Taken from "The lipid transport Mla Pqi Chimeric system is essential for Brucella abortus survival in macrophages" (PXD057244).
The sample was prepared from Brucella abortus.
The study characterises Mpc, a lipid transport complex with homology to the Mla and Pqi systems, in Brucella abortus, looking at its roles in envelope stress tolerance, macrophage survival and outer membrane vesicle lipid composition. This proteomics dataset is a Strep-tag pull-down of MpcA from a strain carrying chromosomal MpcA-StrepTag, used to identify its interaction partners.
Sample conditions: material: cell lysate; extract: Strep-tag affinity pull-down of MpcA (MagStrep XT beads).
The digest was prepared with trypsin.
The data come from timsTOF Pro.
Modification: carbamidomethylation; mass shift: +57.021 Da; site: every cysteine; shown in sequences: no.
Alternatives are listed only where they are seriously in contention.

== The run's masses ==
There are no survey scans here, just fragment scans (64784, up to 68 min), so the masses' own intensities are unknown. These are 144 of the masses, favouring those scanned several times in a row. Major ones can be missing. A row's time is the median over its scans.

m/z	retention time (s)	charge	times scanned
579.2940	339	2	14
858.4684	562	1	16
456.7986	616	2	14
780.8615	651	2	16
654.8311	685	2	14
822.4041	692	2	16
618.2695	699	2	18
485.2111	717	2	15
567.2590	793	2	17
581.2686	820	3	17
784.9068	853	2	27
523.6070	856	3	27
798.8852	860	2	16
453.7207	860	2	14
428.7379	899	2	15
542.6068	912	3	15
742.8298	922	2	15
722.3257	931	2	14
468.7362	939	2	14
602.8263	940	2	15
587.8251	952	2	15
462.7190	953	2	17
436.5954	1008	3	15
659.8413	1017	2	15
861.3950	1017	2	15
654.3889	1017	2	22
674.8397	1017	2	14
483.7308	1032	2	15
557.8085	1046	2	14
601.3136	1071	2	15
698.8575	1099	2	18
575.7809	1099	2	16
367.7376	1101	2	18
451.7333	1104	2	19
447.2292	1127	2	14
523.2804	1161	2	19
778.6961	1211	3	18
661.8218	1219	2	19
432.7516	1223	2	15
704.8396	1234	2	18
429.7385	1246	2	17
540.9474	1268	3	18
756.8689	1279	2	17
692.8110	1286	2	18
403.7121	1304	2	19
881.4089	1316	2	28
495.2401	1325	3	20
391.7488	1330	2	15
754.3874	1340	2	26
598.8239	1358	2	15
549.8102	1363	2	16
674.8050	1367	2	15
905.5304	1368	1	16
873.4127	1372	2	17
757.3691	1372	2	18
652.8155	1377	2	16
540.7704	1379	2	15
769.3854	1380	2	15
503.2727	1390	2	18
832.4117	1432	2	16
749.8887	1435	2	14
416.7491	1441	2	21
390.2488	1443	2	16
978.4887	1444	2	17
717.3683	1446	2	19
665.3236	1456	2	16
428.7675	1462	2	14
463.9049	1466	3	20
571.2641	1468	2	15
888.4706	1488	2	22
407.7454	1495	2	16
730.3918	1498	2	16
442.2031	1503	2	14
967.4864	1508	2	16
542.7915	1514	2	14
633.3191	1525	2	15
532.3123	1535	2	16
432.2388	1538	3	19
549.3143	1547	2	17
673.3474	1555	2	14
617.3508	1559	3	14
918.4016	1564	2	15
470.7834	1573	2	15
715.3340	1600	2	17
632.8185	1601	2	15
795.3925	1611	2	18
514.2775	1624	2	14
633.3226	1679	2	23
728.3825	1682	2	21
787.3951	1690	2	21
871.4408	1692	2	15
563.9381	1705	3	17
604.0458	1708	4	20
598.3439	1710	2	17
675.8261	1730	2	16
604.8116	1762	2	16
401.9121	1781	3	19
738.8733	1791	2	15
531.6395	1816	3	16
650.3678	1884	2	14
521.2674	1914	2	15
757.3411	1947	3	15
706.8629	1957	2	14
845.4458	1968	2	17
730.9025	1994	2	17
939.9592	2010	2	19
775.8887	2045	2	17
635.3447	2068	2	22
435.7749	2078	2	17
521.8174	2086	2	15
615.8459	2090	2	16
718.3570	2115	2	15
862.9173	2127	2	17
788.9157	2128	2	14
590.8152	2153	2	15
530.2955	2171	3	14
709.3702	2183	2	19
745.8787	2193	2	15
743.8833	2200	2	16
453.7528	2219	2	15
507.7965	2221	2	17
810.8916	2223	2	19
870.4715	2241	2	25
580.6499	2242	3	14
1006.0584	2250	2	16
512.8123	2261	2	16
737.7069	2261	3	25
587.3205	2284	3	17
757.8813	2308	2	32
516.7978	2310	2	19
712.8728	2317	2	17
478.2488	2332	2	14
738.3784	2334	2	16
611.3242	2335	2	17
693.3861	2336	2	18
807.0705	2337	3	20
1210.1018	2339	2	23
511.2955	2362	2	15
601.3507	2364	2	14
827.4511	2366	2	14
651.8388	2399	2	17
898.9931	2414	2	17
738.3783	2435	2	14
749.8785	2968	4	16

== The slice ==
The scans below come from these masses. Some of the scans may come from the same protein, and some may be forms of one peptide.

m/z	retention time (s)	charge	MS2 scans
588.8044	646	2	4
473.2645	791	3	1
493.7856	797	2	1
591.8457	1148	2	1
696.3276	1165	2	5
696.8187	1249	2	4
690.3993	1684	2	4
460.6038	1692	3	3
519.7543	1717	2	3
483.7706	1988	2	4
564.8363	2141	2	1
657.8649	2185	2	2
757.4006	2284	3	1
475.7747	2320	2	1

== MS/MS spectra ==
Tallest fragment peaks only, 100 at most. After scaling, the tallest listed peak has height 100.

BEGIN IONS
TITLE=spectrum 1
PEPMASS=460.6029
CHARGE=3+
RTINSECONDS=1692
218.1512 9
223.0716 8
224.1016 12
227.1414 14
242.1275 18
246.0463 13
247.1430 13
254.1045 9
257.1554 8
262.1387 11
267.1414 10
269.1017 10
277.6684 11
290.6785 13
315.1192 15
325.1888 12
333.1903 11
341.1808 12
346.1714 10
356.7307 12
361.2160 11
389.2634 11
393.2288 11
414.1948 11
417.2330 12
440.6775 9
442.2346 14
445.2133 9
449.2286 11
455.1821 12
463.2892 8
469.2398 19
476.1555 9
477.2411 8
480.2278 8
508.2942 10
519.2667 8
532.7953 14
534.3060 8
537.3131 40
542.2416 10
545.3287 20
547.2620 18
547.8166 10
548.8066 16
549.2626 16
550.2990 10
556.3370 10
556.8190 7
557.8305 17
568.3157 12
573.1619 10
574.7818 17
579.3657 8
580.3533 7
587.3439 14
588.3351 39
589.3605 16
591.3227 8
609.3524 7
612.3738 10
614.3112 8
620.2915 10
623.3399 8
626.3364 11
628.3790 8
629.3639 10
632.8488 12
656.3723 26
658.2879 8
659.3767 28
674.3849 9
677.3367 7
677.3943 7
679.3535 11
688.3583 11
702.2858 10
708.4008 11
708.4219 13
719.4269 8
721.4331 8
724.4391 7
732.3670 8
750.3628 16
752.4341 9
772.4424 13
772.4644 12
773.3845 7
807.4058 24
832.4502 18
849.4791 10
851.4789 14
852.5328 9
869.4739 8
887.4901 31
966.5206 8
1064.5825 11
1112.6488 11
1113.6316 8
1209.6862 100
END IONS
Putative peptide: VAPPKDVQALVDK
Assignment confidence: 99%
Source protein: Xaa-Pro dipeptidyl-peptidase-like domain-containing protein (BruAb1_0938, Q57DI2)
Marked peaks: {"y2": 262.1387, "y9^2": 508.2942, "y5": 545.3287, "y10-H2O^2": 547.8166, "y10^2": 556.8190, "b6-NH3": 591.3227, "y6-NH3": 656.3723, "y7": 772.4644, "y8-H2O": 869.4739, "y8": 887.4901, "y10": 1112.6488, "y11": 1209.6862}

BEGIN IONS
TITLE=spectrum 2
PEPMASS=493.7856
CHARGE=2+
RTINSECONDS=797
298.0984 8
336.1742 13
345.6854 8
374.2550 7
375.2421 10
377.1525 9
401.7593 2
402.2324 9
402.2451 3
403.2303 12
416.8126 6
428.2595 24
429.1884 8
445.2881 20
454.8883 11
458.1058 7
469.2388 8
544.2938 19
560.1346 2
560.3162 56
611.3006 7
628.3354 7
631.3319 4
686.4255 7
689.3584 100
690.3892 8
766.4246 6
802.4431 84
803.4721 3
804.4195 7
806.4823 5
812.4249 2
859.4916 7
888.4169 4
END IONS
Putative peptide: AILEDAKAR
Assignment confidence: 99%
Source protein: Ornithine carbamoyltransferase (argF, Q57F56)
Marked peaks: {"y6-H2O^2": 336.1742, "y3": 374.2550, "y4-NH3": 428.2595, "y4": 445.2881, "y5": 560.3162, "y6": 689.3584, "y7": 802.4431}

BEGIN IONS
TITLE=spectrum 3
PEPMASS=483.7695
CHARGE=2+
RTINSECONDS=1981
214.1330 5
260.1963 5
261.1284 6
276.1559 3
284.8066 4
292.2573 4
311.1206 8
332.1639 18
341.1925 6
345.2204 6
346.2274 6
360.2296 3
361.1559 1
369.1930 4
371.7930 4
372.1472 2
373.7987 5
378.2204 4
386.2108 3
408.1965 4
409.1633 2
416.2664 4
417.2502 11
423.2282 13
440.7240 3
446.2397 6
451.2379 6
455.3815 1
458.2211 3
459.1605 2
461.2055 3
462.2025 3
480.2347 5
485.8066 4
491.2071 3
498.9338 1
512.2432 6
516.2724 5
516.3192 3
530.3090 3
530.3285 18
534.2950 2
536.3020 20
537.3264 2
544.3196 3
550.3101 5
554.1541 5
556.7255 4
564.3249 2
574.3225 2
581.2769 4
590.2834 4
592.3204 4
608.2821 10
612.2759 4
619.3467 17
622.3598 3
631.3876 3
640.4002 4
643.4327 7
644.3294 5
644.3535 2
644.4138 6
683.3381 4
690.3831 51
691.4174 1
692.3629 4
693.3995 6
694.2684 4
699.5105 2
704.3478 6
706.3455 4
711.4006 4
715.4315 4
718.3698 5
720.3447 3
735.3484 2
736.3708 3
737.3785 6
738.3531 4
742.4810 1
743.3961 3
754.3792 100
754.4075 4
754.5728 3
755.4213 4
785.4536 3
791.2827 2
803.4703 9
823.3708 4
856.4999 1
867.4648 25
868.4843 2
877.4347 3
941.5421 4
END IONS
Putative peptide: VLAM[Oxidation]IFEK
Assignment confidence: 99%
Source protein: Ornithine carbamoyltransferase (argF, Q57F56)
Marked peaks: {"y2": 276.1559, "LAM[Oxidation] internal": 332.1639, "M[Oxidation]IF internal": 408.1965, "y3": 423.2282, "a5": 516.3192, "y4": 536.3020, "b5": 544.3196, "y5-CH4SO": 619.3467, "y5": 683.3381, "y6-CH4SO": 690.3831, "y6-H2O": 736.3708, "y6": 754.3792, "y7-CH4SO": 803.4703, "y7": 867.4648}

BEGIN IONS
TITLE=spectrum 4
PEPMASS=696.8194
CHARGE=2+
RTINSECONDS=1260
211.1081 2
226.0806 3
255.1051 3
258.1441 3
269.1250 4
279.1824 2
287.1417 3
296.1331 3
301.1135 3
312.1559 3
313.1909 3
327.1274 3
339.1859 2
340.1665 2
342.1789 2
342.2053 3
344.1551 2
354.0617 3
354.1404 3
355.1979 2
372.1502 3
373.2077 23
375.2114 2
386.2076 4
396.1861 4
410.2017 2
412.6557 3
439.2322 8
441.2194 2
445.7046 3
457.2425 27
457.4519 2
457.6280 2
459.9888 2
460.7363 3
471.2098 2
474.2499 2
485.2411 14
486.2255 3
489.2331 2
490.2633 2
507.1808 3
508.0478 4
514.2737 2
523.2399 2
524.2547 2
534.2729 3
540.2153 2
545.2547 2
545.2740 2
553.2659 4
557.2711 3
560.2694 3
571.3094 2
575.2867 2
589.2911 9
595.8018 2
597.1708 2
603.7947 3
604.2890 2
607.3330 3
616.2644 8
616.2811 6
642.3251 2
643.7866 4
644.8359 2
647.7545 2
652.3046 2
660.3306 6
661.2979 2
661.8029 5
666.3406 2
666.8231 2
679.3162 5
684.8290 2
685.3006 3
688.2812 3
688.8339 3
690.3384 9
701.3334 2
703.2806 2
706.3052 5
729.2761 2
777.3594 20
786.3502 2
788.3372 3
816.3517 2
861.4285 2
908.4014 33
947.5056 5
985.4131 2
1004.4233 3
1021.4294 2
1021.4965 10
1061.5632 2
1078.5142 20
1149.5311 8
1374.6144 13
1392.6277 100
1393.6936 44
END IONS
Putative peptide: AN[Deamidated]GAGIMSTTDPEK
Assignment confidence: 98%
Source protein: Ornithine carbamoyltransferase (argF, Q57F56)
Marked peaks: {"b3-H2O": 226.0806, "y2-H2O": 258.1441, "b5-H2O": 354.1404, "y3-H2O": 355.1979, "b5": 372.1502, "y3": 373.2077, "y8-H2O^2": 445.7046, "a6": 457.2425, "y4-NH3": 471.2098, "b6": 485.2411, "y11^2": 575.2867, "y5": 589.2911, "y12^2": 603.7947, "b7": 616.2811, "y13-H2O^2": 652.3046, "y13^2": 661.2979, "b8-H2O": 685.3006, "y6": 690.3384, "y7": 777.3594, "b9-H2O": 786.3502, "y8": 908.4014, "y9": 1021.4965, "y10": 1078.5142, "y11": 1149.5311}

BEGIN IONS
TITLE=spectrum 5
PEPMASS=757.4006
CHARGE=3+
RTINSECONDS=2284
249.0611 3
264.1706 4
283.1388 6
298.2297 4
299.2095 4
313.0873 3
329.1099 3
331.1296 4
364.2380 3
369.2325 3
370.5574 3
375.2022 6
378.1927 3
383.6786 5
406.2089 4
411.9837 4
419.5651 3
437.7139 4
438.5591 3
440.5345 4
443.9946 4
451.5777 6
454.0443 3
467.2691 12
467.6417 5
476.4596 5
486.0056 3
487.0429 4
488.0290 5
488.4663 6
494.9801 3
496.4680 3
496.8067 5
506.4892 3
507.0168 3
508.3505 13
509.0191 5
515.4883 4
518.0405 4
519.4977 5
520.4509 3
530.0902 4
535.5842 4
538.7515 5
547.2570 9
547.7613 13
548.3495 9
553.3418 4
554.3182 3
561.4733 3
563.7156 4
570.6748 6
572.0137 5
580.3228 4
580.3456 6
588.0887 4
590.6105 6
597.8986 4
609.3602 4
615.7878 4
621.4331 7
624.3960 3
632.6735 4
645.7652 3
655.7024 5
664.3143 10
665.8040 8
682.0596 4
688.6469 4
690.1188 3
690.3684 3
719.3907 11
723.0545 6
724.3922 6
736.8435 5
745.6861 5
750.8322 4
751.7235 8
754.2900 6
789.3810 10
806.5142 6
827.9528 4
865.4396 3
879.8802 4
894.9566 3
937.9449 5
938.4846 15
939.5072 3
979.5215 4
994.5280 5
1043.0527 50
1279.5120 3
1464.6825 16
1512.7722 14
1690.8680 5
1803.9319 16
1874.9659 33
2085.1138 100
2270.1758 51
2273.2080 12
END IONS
Putative peptide: NAPIALILHPHPQFGGTMNNK
Assignment confidence: 99%
Source protein: Xaa-Pro dipeptidyl-peptidase-like domain-containing protein (BruAb1_0938, Q57DI2)
Marked peaks: {"b3": 283.1388, "y3": 375.2022, "b5": 467.2691, "PIALI internal": 508.3505, "y10-NH3^2": 538.7515, "y10^2": 547.2570, "b6": 580.3456, "y11^2": 615.7878, "PIALIL internal": 621.4331, "y6": 664.3143, "y20^3": 719.3907, "p-NH3^3": 751.7235, "y14^2": 789.3810, "b8": 806.5142, "b18-H2O^2": 939.5072, "y18^2": 994.5280, "y19^2": 1043.0527, "y13": 1464.6825, "y15": 1690.8680, "y16": 1803.9319, "y17": 1874.9659, "y19": 2085.1138, "p": 2270.1758}

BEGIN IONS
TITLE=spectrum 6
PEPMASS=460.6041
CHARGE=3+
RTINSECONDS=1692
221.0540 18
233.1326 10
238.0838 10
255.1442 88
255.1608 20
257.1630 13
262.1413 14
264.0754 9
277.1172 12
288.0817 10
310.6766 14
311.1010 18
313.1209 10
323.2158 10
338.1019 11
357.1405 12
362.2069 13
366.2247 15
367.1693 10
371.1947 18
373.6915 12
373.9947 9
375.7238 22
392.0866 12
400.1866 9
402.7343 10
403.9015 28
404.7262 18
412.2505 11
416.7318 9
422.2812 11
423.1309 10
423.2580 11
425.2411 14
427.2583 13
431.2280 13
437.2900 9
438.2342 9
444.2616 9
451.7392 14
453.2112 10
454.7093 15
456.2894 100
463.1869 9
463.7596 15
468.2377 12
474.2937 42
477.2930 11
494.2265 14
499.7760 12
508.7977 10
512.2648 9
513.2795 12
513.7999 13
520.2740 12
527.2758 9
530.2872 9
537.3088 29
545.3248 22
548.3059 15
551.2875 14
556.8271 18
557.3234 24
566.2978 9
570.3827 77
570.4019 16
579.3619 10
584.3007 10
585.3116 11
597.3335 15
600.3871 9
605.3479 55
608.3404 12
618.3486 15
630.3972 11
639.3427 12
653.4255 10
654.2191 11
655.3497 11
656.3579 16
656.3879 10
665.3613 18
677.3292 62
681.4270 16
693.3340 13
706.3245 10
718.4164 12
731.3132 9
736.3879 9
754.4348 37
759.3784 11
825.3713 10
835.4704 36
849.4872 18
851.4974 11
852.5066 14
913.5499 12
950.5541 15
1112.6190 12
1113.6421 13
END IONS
The same precursor as scan 1 and at about the same time. Shared peaks include scan 1's y2, y5 and y10^2.
Putative peptide: VAPPKDVQALVDK
Assignment confidence: 99%
Source protein: Xaa-Pro dipeptidyl-peptidase-like domain-containing protein (BruAb1_0938, Q57DI2)
Marked peaks: {"y2": 262.1413, "y11^3": 403.9015, "PPKD internal": 438.2342, "y4-H2O": 456.2894, "y4": 474.2937, "y9-NH3^2": 499.7760, "PPKDV internal": 537.3088, "y5": 545.3248, "y10-NH3^2": 548.3059, "y10^2": 556.8271, "y10^2 isotope": 557.3234, "y11^2": 605.3479, "b6": 608.3404, "y6-NH3": 656.3579, "PPKDVQ internal": 665.3613, "y7-H2O": 754.4348, "b8": 835.4704, "y10": 1112.6190}

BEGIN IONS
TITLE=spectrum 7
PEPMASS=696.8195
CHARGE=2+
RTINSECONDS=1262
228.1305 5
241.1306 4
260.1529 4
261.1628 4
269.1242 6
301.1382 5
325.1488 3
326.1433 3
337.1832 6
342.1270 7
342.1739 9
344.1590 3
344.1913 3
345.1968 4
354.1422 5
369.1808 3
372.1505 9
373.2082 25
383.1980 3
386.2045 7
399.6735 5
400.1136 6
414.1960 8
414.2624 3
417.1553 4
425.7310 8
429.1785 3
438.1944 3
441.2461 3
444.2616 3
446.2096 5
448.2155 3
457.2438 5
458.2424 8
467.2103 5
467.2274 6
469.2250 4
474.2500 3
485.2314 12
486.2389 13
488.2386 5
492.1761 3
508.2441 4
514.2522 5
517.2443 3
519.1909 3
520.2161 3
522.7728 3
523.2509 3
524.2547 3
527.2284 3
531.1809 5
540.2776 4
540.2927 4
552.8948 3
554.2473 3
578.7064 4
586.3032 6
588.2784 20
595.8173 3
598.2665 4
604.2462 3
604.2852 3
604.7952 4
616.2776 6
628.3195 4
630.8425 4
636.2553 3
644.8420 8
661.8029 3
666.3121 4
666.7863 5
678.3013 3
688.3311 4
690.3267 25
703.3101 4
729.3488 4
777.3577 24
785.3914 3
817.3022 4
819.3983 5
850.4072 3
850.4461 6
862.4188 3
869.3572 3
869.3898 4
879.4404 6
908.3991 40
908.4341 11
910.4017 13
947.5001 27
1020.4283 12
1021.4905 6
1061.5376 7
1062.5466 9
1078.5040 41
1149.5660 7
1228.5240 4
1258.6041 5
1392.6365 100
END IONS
The same precursor as scan 4 and at about the same time. The peaks in common include scan 4's b6, b7, y3, y6, y7, y8, y9 and y10.
Putative peptide: AN[Deamidated]GAGIMSTTDPEK
Assignment confidence: 95%
Source protein: Ornithine carbamoyltransferase (argF, Q57F56)
Marked peaks: {"DPE internal": 342.1270, "b5-H2O": 354.1422, "b5": 372.1505, "y3": 373.2082, "b6-H2O": 467.2274, "b6": 485.2314, "y4": 488.2386, "a7": 588.2784, "b7-H2O": 598.2665, "b7": 616.2776, "y6": 690.3267, "b8": 703.3101, "y7": 777.3577, "y8": 908.3991, "b11": 1020.4283, "y9": 1021.4905, "y10": 1078.5040, "y11": 1149.5660, "b13-H2O": 1228.5240, "p": 1392.6365}

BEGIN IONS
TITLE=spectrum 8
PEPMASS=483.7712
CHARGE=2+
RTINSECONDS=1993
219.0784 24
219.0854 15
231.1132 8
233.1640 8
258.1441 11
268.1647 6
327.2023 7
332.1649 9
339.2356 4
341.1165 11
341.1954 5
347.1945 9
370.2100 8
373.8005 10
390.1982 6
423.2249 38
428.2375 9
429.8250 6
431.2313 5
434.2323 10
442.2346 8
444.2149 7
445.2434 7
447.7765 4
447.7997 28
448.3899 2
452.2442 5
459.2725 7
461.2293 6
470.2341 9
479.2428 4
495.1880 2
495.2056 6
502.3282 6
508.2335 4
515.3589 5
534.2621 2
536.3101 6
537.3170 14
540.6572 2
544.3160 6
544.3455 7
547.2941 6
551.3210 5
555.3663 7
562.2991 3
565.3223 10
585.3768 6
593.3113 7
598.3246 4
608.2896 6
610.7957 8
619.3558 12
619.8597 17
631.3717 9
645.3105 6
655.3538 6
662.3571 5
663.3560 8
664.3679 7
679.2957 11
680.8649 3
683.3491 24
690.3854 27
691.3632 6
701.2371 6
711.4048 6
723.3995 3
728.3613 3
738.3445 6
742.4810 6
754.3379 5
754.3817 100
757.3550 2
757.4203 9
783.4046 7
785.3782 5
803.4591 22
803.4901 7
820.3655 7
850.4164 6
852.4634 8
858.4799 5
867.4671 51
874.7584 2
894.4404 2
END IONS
The same precursor as scan 3 and at about the same time. Shared peaks include that scan's b5, y3, y4, y5, y6 and y7.
Putative peptide: VLAM[Oxidation]IFEK
Assignment confidence: 99%
Source protein: Ornithine carbamoyltransferase (argF, Q57F56)
Marked peaks: {"y2-H2O": 258.1441, "LAM[Oxidation] internal": 332.1649, "y3": 423.2249, "b4": 431.2313, "y7^2": 434.2323, "y4": 536.3101, "b5": 544.3160, "y5": 683.3491, "y6-CH4SO": 690.3854, "y6": 754.3817, "y7": 867.4671}

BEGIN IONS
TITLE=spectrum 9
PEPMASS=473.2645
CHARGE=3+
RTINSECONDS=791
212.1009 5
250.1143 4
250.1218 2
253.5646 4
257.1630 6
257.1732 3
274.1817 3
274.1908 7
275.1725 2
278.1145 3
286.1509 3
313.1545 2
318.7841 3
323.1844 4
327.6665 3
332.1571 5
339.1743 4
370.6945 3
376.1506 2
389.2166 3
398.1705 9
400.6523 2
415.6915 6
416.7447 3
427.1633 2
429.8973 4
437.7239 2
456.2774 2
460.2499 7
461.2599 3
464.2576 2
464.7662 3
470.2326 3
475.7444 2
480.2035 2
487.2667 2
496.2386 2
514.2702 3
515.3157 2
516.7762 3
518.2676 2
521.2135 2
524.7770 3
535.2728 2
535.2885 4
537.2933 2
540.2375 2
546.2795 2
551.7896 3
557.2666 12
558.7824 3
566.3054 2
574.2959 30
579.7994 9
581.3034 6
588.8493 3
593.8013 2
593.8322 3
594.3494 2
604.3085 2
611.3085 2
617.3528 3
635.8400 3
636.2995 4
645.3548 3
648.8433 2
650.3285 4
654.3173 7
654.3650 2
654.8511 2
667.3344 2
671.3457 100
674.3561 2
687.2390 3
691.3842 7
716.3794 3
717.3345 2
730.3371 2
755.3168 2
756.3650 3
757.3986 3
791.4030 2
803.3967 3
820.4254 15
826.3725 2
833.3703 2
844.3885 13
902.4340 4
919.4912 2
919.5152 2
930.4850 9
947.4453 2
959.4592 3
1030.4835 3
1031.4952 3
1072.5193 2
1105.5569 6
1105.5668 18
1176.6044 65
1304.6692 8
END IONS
Putative peptide: LKAGEVERPYAGK
Assignment confidence: 99%
Source protein: Ornithine carbamoyltransferase (argF, Q57F56)
Marked peaks: {"y3-H2O": 257.1630, "y3": 275.1725, "y8^2": 460.2499, "y5-NH3": 518.2676, "y9^2": 524.7770, "y5": 535.2885, "y11-H2O^2": 579.7994, "y6-NH3": 674.3561, "y6": 691.3842, "y7-NH3": 803.3967, "y7": 820.4254, "y8": 919.4912, "y10": 1105.5668, "y11": 1176.6044}

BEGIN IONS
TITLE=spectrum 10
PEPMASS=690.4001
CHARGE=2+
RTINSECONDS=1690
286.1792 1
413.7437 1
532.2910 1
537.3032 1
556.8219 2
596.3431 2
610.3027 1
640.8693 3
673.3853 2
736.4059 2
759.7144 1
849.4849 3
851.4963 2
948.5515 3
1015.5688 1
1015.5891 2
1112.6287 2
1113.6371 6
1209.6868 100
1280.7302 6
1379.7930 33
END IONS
The same neutral mass as scan 1, at another charge and at about the same time. Recurring here: scan 1's y10, y10^2 and y11.
Putative peptide: VAPPKDVQALVDK
Assignment confidence: 90%
Source protein: Xaa-Pro dipeptidyl-peptidase-like domain-containing protein (BruAb1_0938, Q57DI2)
Marked peaks: {"PPKDV internal": 537.3032, "y10^2": 556.8219, "y11-H2O^2": 596.3431, "y12^2": 640.8693, "y6": 673.3853, "y9": 1015.5688, "y10": 1112.6287, "y11": 1209.6868, "y12": 1280.7302, "p": 1379.7930}

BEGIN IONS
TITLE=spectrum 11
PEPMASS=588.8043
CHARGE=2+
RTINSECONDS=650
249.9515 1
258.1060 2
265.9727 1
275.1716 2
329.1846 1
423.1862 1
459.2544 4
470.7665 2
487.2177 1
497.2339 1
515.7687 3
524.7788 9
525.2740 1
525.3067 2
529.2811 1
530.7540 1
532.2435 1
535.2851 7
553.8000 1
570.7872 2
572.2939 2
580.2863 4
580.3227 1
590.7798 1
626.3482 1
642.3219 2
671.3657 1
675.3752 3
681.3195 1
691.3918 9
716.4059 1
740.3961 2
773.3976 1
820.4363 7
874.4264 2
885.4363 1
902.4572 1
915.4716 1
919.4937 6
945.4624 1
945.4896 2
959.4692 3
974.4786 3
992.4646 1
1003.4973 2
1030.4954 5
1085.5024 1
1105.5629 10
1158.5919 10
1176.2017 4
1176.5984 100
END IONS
Compared with scan 9, the neutral mass is about 241.18 Da lighter. Shared peaks include that scan's y3, y5, y6, y7, y8, y9^2 and y10.
Putative peptide: AGEVERPYAGK
Assignment confidence: 99%
Source protein: Ornithine carbamoyltransferase (argF, Q57F56)
Marked peaks: {"b3": 258.1060, "y3": 275.1716, "y9-H2O^2": 515.7687, "y9^2": 524.7788, "y5": 535.2851, "p-NH3^2": 580.2863, "b6": 642.3219, "y6": 691.3918, "y7": 820.4363, "y8-NH3": 902.4572, "y8": 919.4937, "b10": 1030.4954, "y10": 1105.5629, "p": 1176.5984}

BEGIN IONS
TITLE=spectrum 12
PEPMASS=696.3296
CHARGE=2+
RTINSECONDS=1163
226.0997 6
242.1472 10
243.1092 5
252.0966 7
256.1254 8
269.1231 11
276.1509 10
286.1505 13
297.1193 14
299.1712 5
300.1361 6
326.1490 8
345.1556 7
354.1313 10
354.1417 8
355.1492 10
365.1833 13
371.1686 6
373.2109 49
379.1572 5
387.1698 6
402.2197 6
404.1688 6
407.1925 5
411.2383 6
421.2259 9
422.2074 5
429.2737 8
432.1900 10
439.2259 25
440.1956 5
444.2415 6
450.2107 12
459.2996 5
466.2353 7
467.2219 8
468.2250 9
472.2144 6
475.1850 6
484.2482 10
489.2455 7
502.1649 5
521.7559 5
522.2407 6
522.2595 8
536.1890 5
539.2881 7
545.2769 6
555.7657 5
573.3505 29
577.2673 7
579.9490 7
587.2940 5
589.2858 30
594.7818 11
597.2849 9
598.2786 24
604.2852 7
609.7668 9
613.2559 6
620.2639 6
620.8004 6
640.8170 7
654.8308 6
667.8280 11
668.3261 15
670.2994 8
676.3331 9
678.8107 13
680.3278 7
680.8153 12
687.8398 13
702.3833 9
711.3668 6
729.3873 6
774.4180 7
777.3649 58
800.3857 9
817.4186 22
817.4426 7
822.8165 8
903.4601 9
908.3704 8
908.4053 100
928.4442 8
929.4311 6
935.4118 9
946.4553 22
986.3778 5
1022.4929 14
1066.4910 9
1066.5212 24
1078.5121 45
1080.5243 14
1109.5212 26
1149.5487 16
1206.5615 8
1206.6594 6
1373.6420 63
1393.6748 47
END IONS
Against scan 4, the neutral mass is about 0.98 Da lighter. Shared peaks include that scan's y3, y5, y7, y8, y10 and y11. Moved by the same mass: scan 4's b5 to 371.1686.
Putative peptide: ANGAGIMSTTDPEK
Assignment confidence: 99%
Source protein: Ornithine carbamoyltransferase (argF, Q57F56)
Marked peaks: {"b3": 243.1092, "b4-NH3": 297.1193, "GAGI internal": 299.1712, "b5-NH3": 354.1417, "b5": 371.1686, "y3": 373.2109, "b6-NH3": 467.2219, "b6": 484.2482, "y5": 589.2858, "y12-H2O^2": 594.7818, "b7-H2O": 597.2849, "y7": 777.3649, "y8": 908.4053, "y10": 1078.5121, "y11": 1149.5487, "y12": 1206.5615}

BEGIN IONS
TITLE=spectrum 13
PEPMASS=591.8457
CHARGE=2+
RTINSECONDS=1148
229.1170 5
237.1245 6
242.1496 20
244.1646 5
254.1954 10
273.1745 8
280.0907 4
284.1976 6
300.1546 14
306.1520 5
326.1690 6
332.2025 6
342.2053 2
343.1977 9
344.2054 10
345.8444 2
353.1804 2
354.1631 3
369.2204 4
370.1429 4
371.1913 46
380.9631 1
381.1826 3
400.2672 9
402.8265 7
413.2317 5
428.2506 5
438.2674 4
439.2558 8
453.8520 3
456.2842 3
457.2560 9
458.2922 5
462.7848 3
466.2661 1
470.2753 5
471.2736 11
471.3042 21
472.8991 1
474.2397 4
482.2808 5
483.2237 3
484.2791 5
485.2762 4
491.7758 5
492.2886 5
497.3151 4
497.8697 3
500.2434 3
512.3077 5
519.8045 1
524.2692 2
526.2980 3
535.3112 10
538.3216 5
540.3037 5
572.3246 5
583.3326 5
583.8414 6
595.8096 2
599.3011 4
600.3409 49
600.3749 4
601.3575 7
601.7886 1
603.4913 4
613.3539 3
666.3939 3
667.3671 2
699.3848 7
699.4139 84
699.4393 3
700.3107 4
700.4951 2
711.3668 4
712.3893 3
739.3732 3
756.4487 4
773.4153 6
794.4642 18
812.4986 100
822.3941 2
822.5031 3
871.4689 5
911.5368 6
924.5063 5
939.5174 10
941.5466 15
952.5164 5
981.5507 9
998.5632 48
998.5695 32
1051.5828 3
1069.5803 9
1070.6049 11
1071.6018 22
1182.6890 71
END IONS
Putative peptide: LAGELVEARPK
Assignment confidence: 99%
Source protein: Xaa-Pro dipeptidyl-peptidase-like domain-containing protein (BruAb1_0938, Q57DI2)
Marked peaks: {"VE internal": 229.1170, "b3": 242.1496, "y2": 244.1646, "GEL internal": 300.1546, "a4": 343.1977, "b4-H2O": 353.1804, "b4": 371.1913, "y3": 400.2672, "a5": 456.2842, "b5-H2O": 466.2661, "b9^2": 470.2753, "y8^2": 471.2736, "y4": 471.3042, "b5": 484.2791, "y10-H2O^2": 526.2980, "y10^2": 535.3112, "p-NH3^2": 583.3326, "y5": 600.3409, "y6": 699.4139, "b7": 712.3893, "y7": 812.4986, "a9": 911.5368, "y8-NH3": 924.5063, "b9": 939.5174, "y8": 941.5466, "y9-NH3": 981.5507, "y9": 998.5632, "y10-H2O": 1051.5828, "y10": 1069.5803, "p": 1182.6890}

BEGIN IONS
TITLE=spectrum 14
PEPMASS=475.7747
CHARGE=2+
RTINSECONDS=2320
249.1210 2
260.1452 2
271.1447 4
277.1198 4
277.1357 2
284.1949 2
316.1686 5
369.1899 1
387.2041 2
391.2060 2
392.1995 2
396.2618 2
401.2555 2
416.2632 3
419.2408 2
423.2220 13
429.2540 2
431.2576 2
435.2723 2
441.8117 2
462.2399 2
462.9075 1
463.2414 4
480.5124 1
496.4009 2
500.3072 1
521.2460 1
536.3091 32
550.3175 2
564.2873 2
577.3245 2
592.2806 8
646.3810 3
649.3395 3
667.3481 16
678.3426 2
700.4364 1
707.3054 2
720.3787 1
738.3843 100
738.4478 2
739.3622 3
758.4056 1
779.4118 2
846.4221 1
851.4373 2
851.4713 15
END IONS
Relative to scan 3, the neutral mass is about 15.99 Da lighter. The peaks in common include that scan's y3 and y4. Moved by the same mass: scan 3's y5 to 667.3481, y6 to 738.3843, y7 to 851.4713.
Putative peptide: VLAMIFEK
Assignment confidence: 99%
Source protein: Ornithine carbamoyltransferase (argF, Q57F56)
Marked peaks: {"FE-CO internal": 249.1210, "y4-NH3^2": 260.1452, "FE internal": 277.1198, "b3": 284.1949, "LAM internal": 316.1686, "MIF internal": 392.1995, "y3": 423.2220, "LAMI internal": 429.2540, "MIFE internal": 521.2460, "y4": 536.3091, "y5-H2O": 649.3395, "y5": 667.3481, "y6-H2O": 720.3787, "y6": 738.3843, "y7": 851.4713}

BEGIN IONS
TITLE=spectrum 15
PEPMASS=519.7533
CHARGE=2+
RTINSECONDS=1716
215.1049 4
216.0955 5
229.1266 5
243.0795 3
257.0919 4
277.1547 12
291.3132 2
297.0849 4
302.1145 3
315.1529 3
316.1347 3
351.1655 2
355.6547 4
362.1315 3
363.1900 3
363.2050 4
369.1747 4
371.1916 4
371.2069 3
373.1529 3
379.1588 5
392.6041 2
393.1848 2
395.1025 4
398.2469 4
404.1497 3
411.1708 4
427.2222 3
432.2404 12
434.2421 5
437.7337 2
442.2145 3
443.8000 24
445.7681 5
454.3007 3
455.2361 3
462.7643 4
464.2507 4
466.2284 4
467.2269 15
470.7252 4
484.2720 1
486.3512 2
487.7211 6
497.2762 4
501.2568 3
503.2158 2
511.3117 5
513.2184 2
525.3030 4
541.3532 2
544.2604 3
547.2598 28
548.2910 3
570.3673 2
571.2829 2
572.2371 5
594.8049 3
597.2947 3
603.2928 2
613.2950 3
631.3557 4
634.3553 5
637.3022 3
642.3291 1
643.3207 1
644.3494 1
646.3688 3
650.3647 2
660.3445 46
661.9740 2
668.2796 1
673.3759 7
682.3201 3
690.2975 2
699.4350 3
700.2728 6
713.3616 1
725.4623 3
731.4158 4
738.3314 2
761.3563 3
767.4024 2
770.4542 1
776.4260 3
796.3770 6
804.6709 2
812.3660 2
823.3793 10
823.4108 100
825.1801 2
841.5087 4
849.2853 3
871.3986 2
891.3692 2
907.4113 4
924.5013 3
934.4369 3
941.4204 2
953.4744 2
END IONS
Putative peptide: SQYIDWAR
Assignment confidence: 99%
Source protein: Ornithine carbamoyltransferase (argF, Q57F56)
Marked peaks: {"b2": 216.0955, "y2-NH3": 229.1266, "YI internal": 277.1547, "DW internal": 302.1145, "a3": 351.1655, "b3-NH3": 362.1315, "b3": 379.1588, "y3": 432.2404, "y7-H2O^2": 467.2269, "y4": 547.2598, "y5-H2O": 642.3291, "y5-NH3": 643.3207, "y5": 660.3445, "y6": 823.4108, "y7-NH3": 934.4369}

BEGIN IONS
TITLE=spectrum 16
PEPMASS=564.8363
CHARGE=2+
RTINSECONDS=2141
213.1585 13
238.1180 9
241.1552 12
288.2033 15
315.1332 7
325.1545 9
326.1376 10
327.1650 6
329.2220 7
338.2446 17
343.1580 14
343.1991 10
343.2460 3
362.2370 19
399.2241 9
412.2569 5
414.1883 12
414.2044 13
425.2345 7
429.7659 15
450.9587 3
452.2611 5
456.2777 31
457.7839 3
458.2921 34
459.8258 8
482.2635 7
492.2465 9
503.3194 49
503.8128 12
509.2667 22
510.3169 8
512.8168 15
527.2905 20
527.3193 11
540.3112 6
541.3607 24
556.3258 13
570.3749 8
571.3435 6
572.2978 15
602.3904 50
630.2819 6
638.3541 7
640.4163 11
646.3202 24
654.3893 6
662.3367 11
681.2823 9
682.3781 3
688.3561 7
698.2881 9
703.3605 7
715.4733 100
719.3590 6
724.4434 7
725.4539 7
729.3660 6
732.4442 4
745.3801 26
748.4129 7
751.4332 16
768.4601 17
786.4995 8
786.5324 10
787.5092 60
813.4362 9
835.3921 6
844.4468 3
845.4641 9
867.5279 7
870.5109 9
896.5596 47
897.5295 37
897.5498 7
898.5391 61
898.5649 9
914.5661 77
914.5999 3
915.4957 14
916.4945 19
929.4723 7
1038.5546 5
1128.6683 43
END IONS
Putative peptide: DVQALVDKLK
Assignment confidence: 99%
Source protein: Xaa-Pro dipeptidyl-peptidase-like domain-containing protein (BruAb1_0938, Q57DI2)
Marked peaks: {"b3-H2O": 325.1545, "b3-NH3": 326.1376, "b3": 343.1580, "VDK internal": 343.1991, "ALVD internal": 399.2241, "VQAL internal": 412.2569, "b4": 414.2044, "y8^2": 457.7839, "y4": 503.3194, "b5-H2O": 509.2667, "b5": 527.2905, "p-NH3^2": 556.3258, "y5": 602.3904, "y6": 715.4733, "y7": 786.4995, "y8-H2O": 896.5596, "y8-NH3": 897.5498, "y8": 914.5661, "p": 1128.6683}

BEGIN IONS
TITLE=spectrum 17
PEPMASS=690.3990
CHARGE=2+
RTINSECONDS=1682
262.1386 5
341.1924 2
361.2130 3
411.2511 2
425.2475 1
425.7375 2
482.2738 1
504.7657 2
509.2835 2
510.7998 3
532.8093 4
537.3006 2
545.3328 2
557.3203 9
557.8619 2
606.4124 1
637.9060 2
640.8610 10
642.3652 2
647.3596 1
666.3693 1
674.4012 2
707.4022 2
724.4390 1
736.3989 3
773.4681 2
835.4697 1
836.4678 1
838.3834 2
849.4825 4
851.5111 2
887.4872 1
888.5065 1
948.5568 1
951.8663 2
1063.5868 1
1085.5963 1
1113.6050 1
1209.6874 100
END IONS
Same neutral mass as scan 1, in a different charge state and at about the same time. Shared peaks include that scan's y2, y5, y8 and y11.
Putative peptide: VAPPKDVQALVDK
Assignment confidence: 99%
Source protein: Xaa-Pro dipeptidyl-peptidase-like domain-containing protein (BruAb1_0938, Q57DI2)
Marked peaks: {"y2": 262.1386, "y3": 361.2130, "PPKDV internal": 537.3006, "y5": 545.3328, "y12^2": 640.8610, "b7": 707.4022, "b8": 835.4697, "y8": 887.4872, "b9-H2O": 888.5065, "y11": 1209.6874}

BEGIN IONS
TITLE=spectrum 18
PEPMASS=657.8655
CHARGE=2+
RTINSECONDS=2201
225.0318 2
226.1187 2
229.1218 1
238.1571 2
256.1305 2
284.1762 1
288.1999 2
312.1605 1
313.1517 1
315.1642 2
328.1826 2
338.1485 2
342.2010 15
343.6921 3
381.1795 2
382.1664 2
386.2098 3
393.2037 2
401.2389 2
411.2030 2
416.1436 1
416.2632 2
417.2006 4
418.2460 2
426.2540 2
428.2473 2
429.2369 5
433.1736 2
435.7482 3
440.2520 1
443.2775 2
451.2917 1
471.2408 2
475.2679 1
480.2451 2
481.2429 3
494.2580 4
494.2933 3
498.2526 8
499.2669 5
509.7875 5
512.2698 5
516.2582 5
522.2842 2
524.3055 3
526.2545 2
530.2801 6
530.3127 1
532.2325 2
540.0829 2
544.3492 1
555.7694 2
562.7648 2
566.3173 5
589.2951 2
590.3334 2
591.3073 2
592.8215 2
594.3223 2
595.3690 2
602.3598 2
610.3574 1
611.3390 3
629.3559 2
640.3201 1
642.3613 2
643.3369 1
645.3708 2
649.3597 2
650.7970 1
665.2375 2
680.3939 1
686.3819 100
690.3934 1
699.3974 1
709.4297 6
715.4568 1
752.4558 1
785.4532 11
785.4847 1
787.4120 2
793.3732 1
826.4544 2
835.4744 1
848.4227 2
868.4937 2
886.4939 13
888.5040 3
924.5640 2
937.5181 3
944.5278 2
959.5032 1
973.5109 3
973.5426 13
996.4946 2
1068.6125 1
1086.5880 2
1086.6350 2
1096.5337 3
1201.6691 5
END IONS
Putative peptide: IDLSTVPATELR
Assignment confidence: 99%
Source protein: Ornithine carbamoyltransferase (argF, Q57F56)
Marked peaks: {"b2": 229.1218, "y2": 288.1999, "b3": 342.2010, "y6^2": 343.6921, "a4": 401.2389, "DLST internal": 417.2006, "b4": 429.2369, "b5-H2O": 512.2698, "b5": 530.2801, "y11-NH3^2": 592.8215, "b6-H2O": 611.3390, "b6": 629.3559, "p-NH3^2": 649.3597, "y6": 686.3819, "y7": 785.4532, "y8-H2O": 868.4937, "y8": 886.4939, "y9": 973.5426, "y10-H2O": 1068.6125, "y10": 1086.6350}

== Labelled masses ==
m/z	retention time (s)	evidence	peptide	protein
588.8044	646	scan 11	AGEVERPYAGK	argF
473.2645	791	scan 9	LKAGEVERPYAGK	argF
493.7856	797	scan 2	AILEDAKAR	argF
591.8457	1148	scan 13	LAGELVEARPK	Xaa-Pro dipeptidyl-peptidase-like domain-containing protein (Q57DI2)
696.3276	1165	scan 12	ANGAGIMSTTDPEK	argF
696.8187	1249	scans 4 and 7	AN[Deamidated]GAGIMSTTDPEK	argF
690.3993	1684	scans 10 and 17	VAPPKDVQALVDK	Xaa-Pro dipeptidyl-peptidase-like domain-containing protein (Q57DI2)
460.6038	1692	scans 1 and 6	VAPPKDVQALVDK	Xaa-Pro dipeptidyl-peptidase-like domain-containing protein (Q57DI2)
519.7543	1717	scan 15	SQYIDWAR	argF
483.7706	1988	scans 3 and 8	VLAM[Oxidation]IFEK	argF
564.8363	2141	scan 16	DVQALVDKLK	Xaa-Pro dipeptidyl-peptidase-like domain-containing protein (Q57DI2)
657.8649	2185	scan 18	IDLSTVPATELR	argF
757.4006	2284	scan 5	NAPIALILHPHPQFGGTMNNK	Xaa-Pro dipeptidyl-peptidase-like domain-containing protein (Q57DI2)
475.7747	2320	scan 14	VLAMIFEK	argF

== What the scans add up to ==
- Scans 1, 5, 6, 10, 13, 16 and 17: 4 peptides of Xaa-Pro dipeptidyl-peptidase-like domain-containing protein (BruAb1_0938, Q57DI2). These scans cover residues 24-44, 159-173 and 211-221 of its 224 residues.
- Scans 2, 3, 4, 7, 8, 9, 11, 12, 14, 15 and 18: 7 peptides of Ornithine carbamoyltransferase (argF, Q57F56). These scans cover residues 11-31, 35-55 and 194-215 of its 312 residues.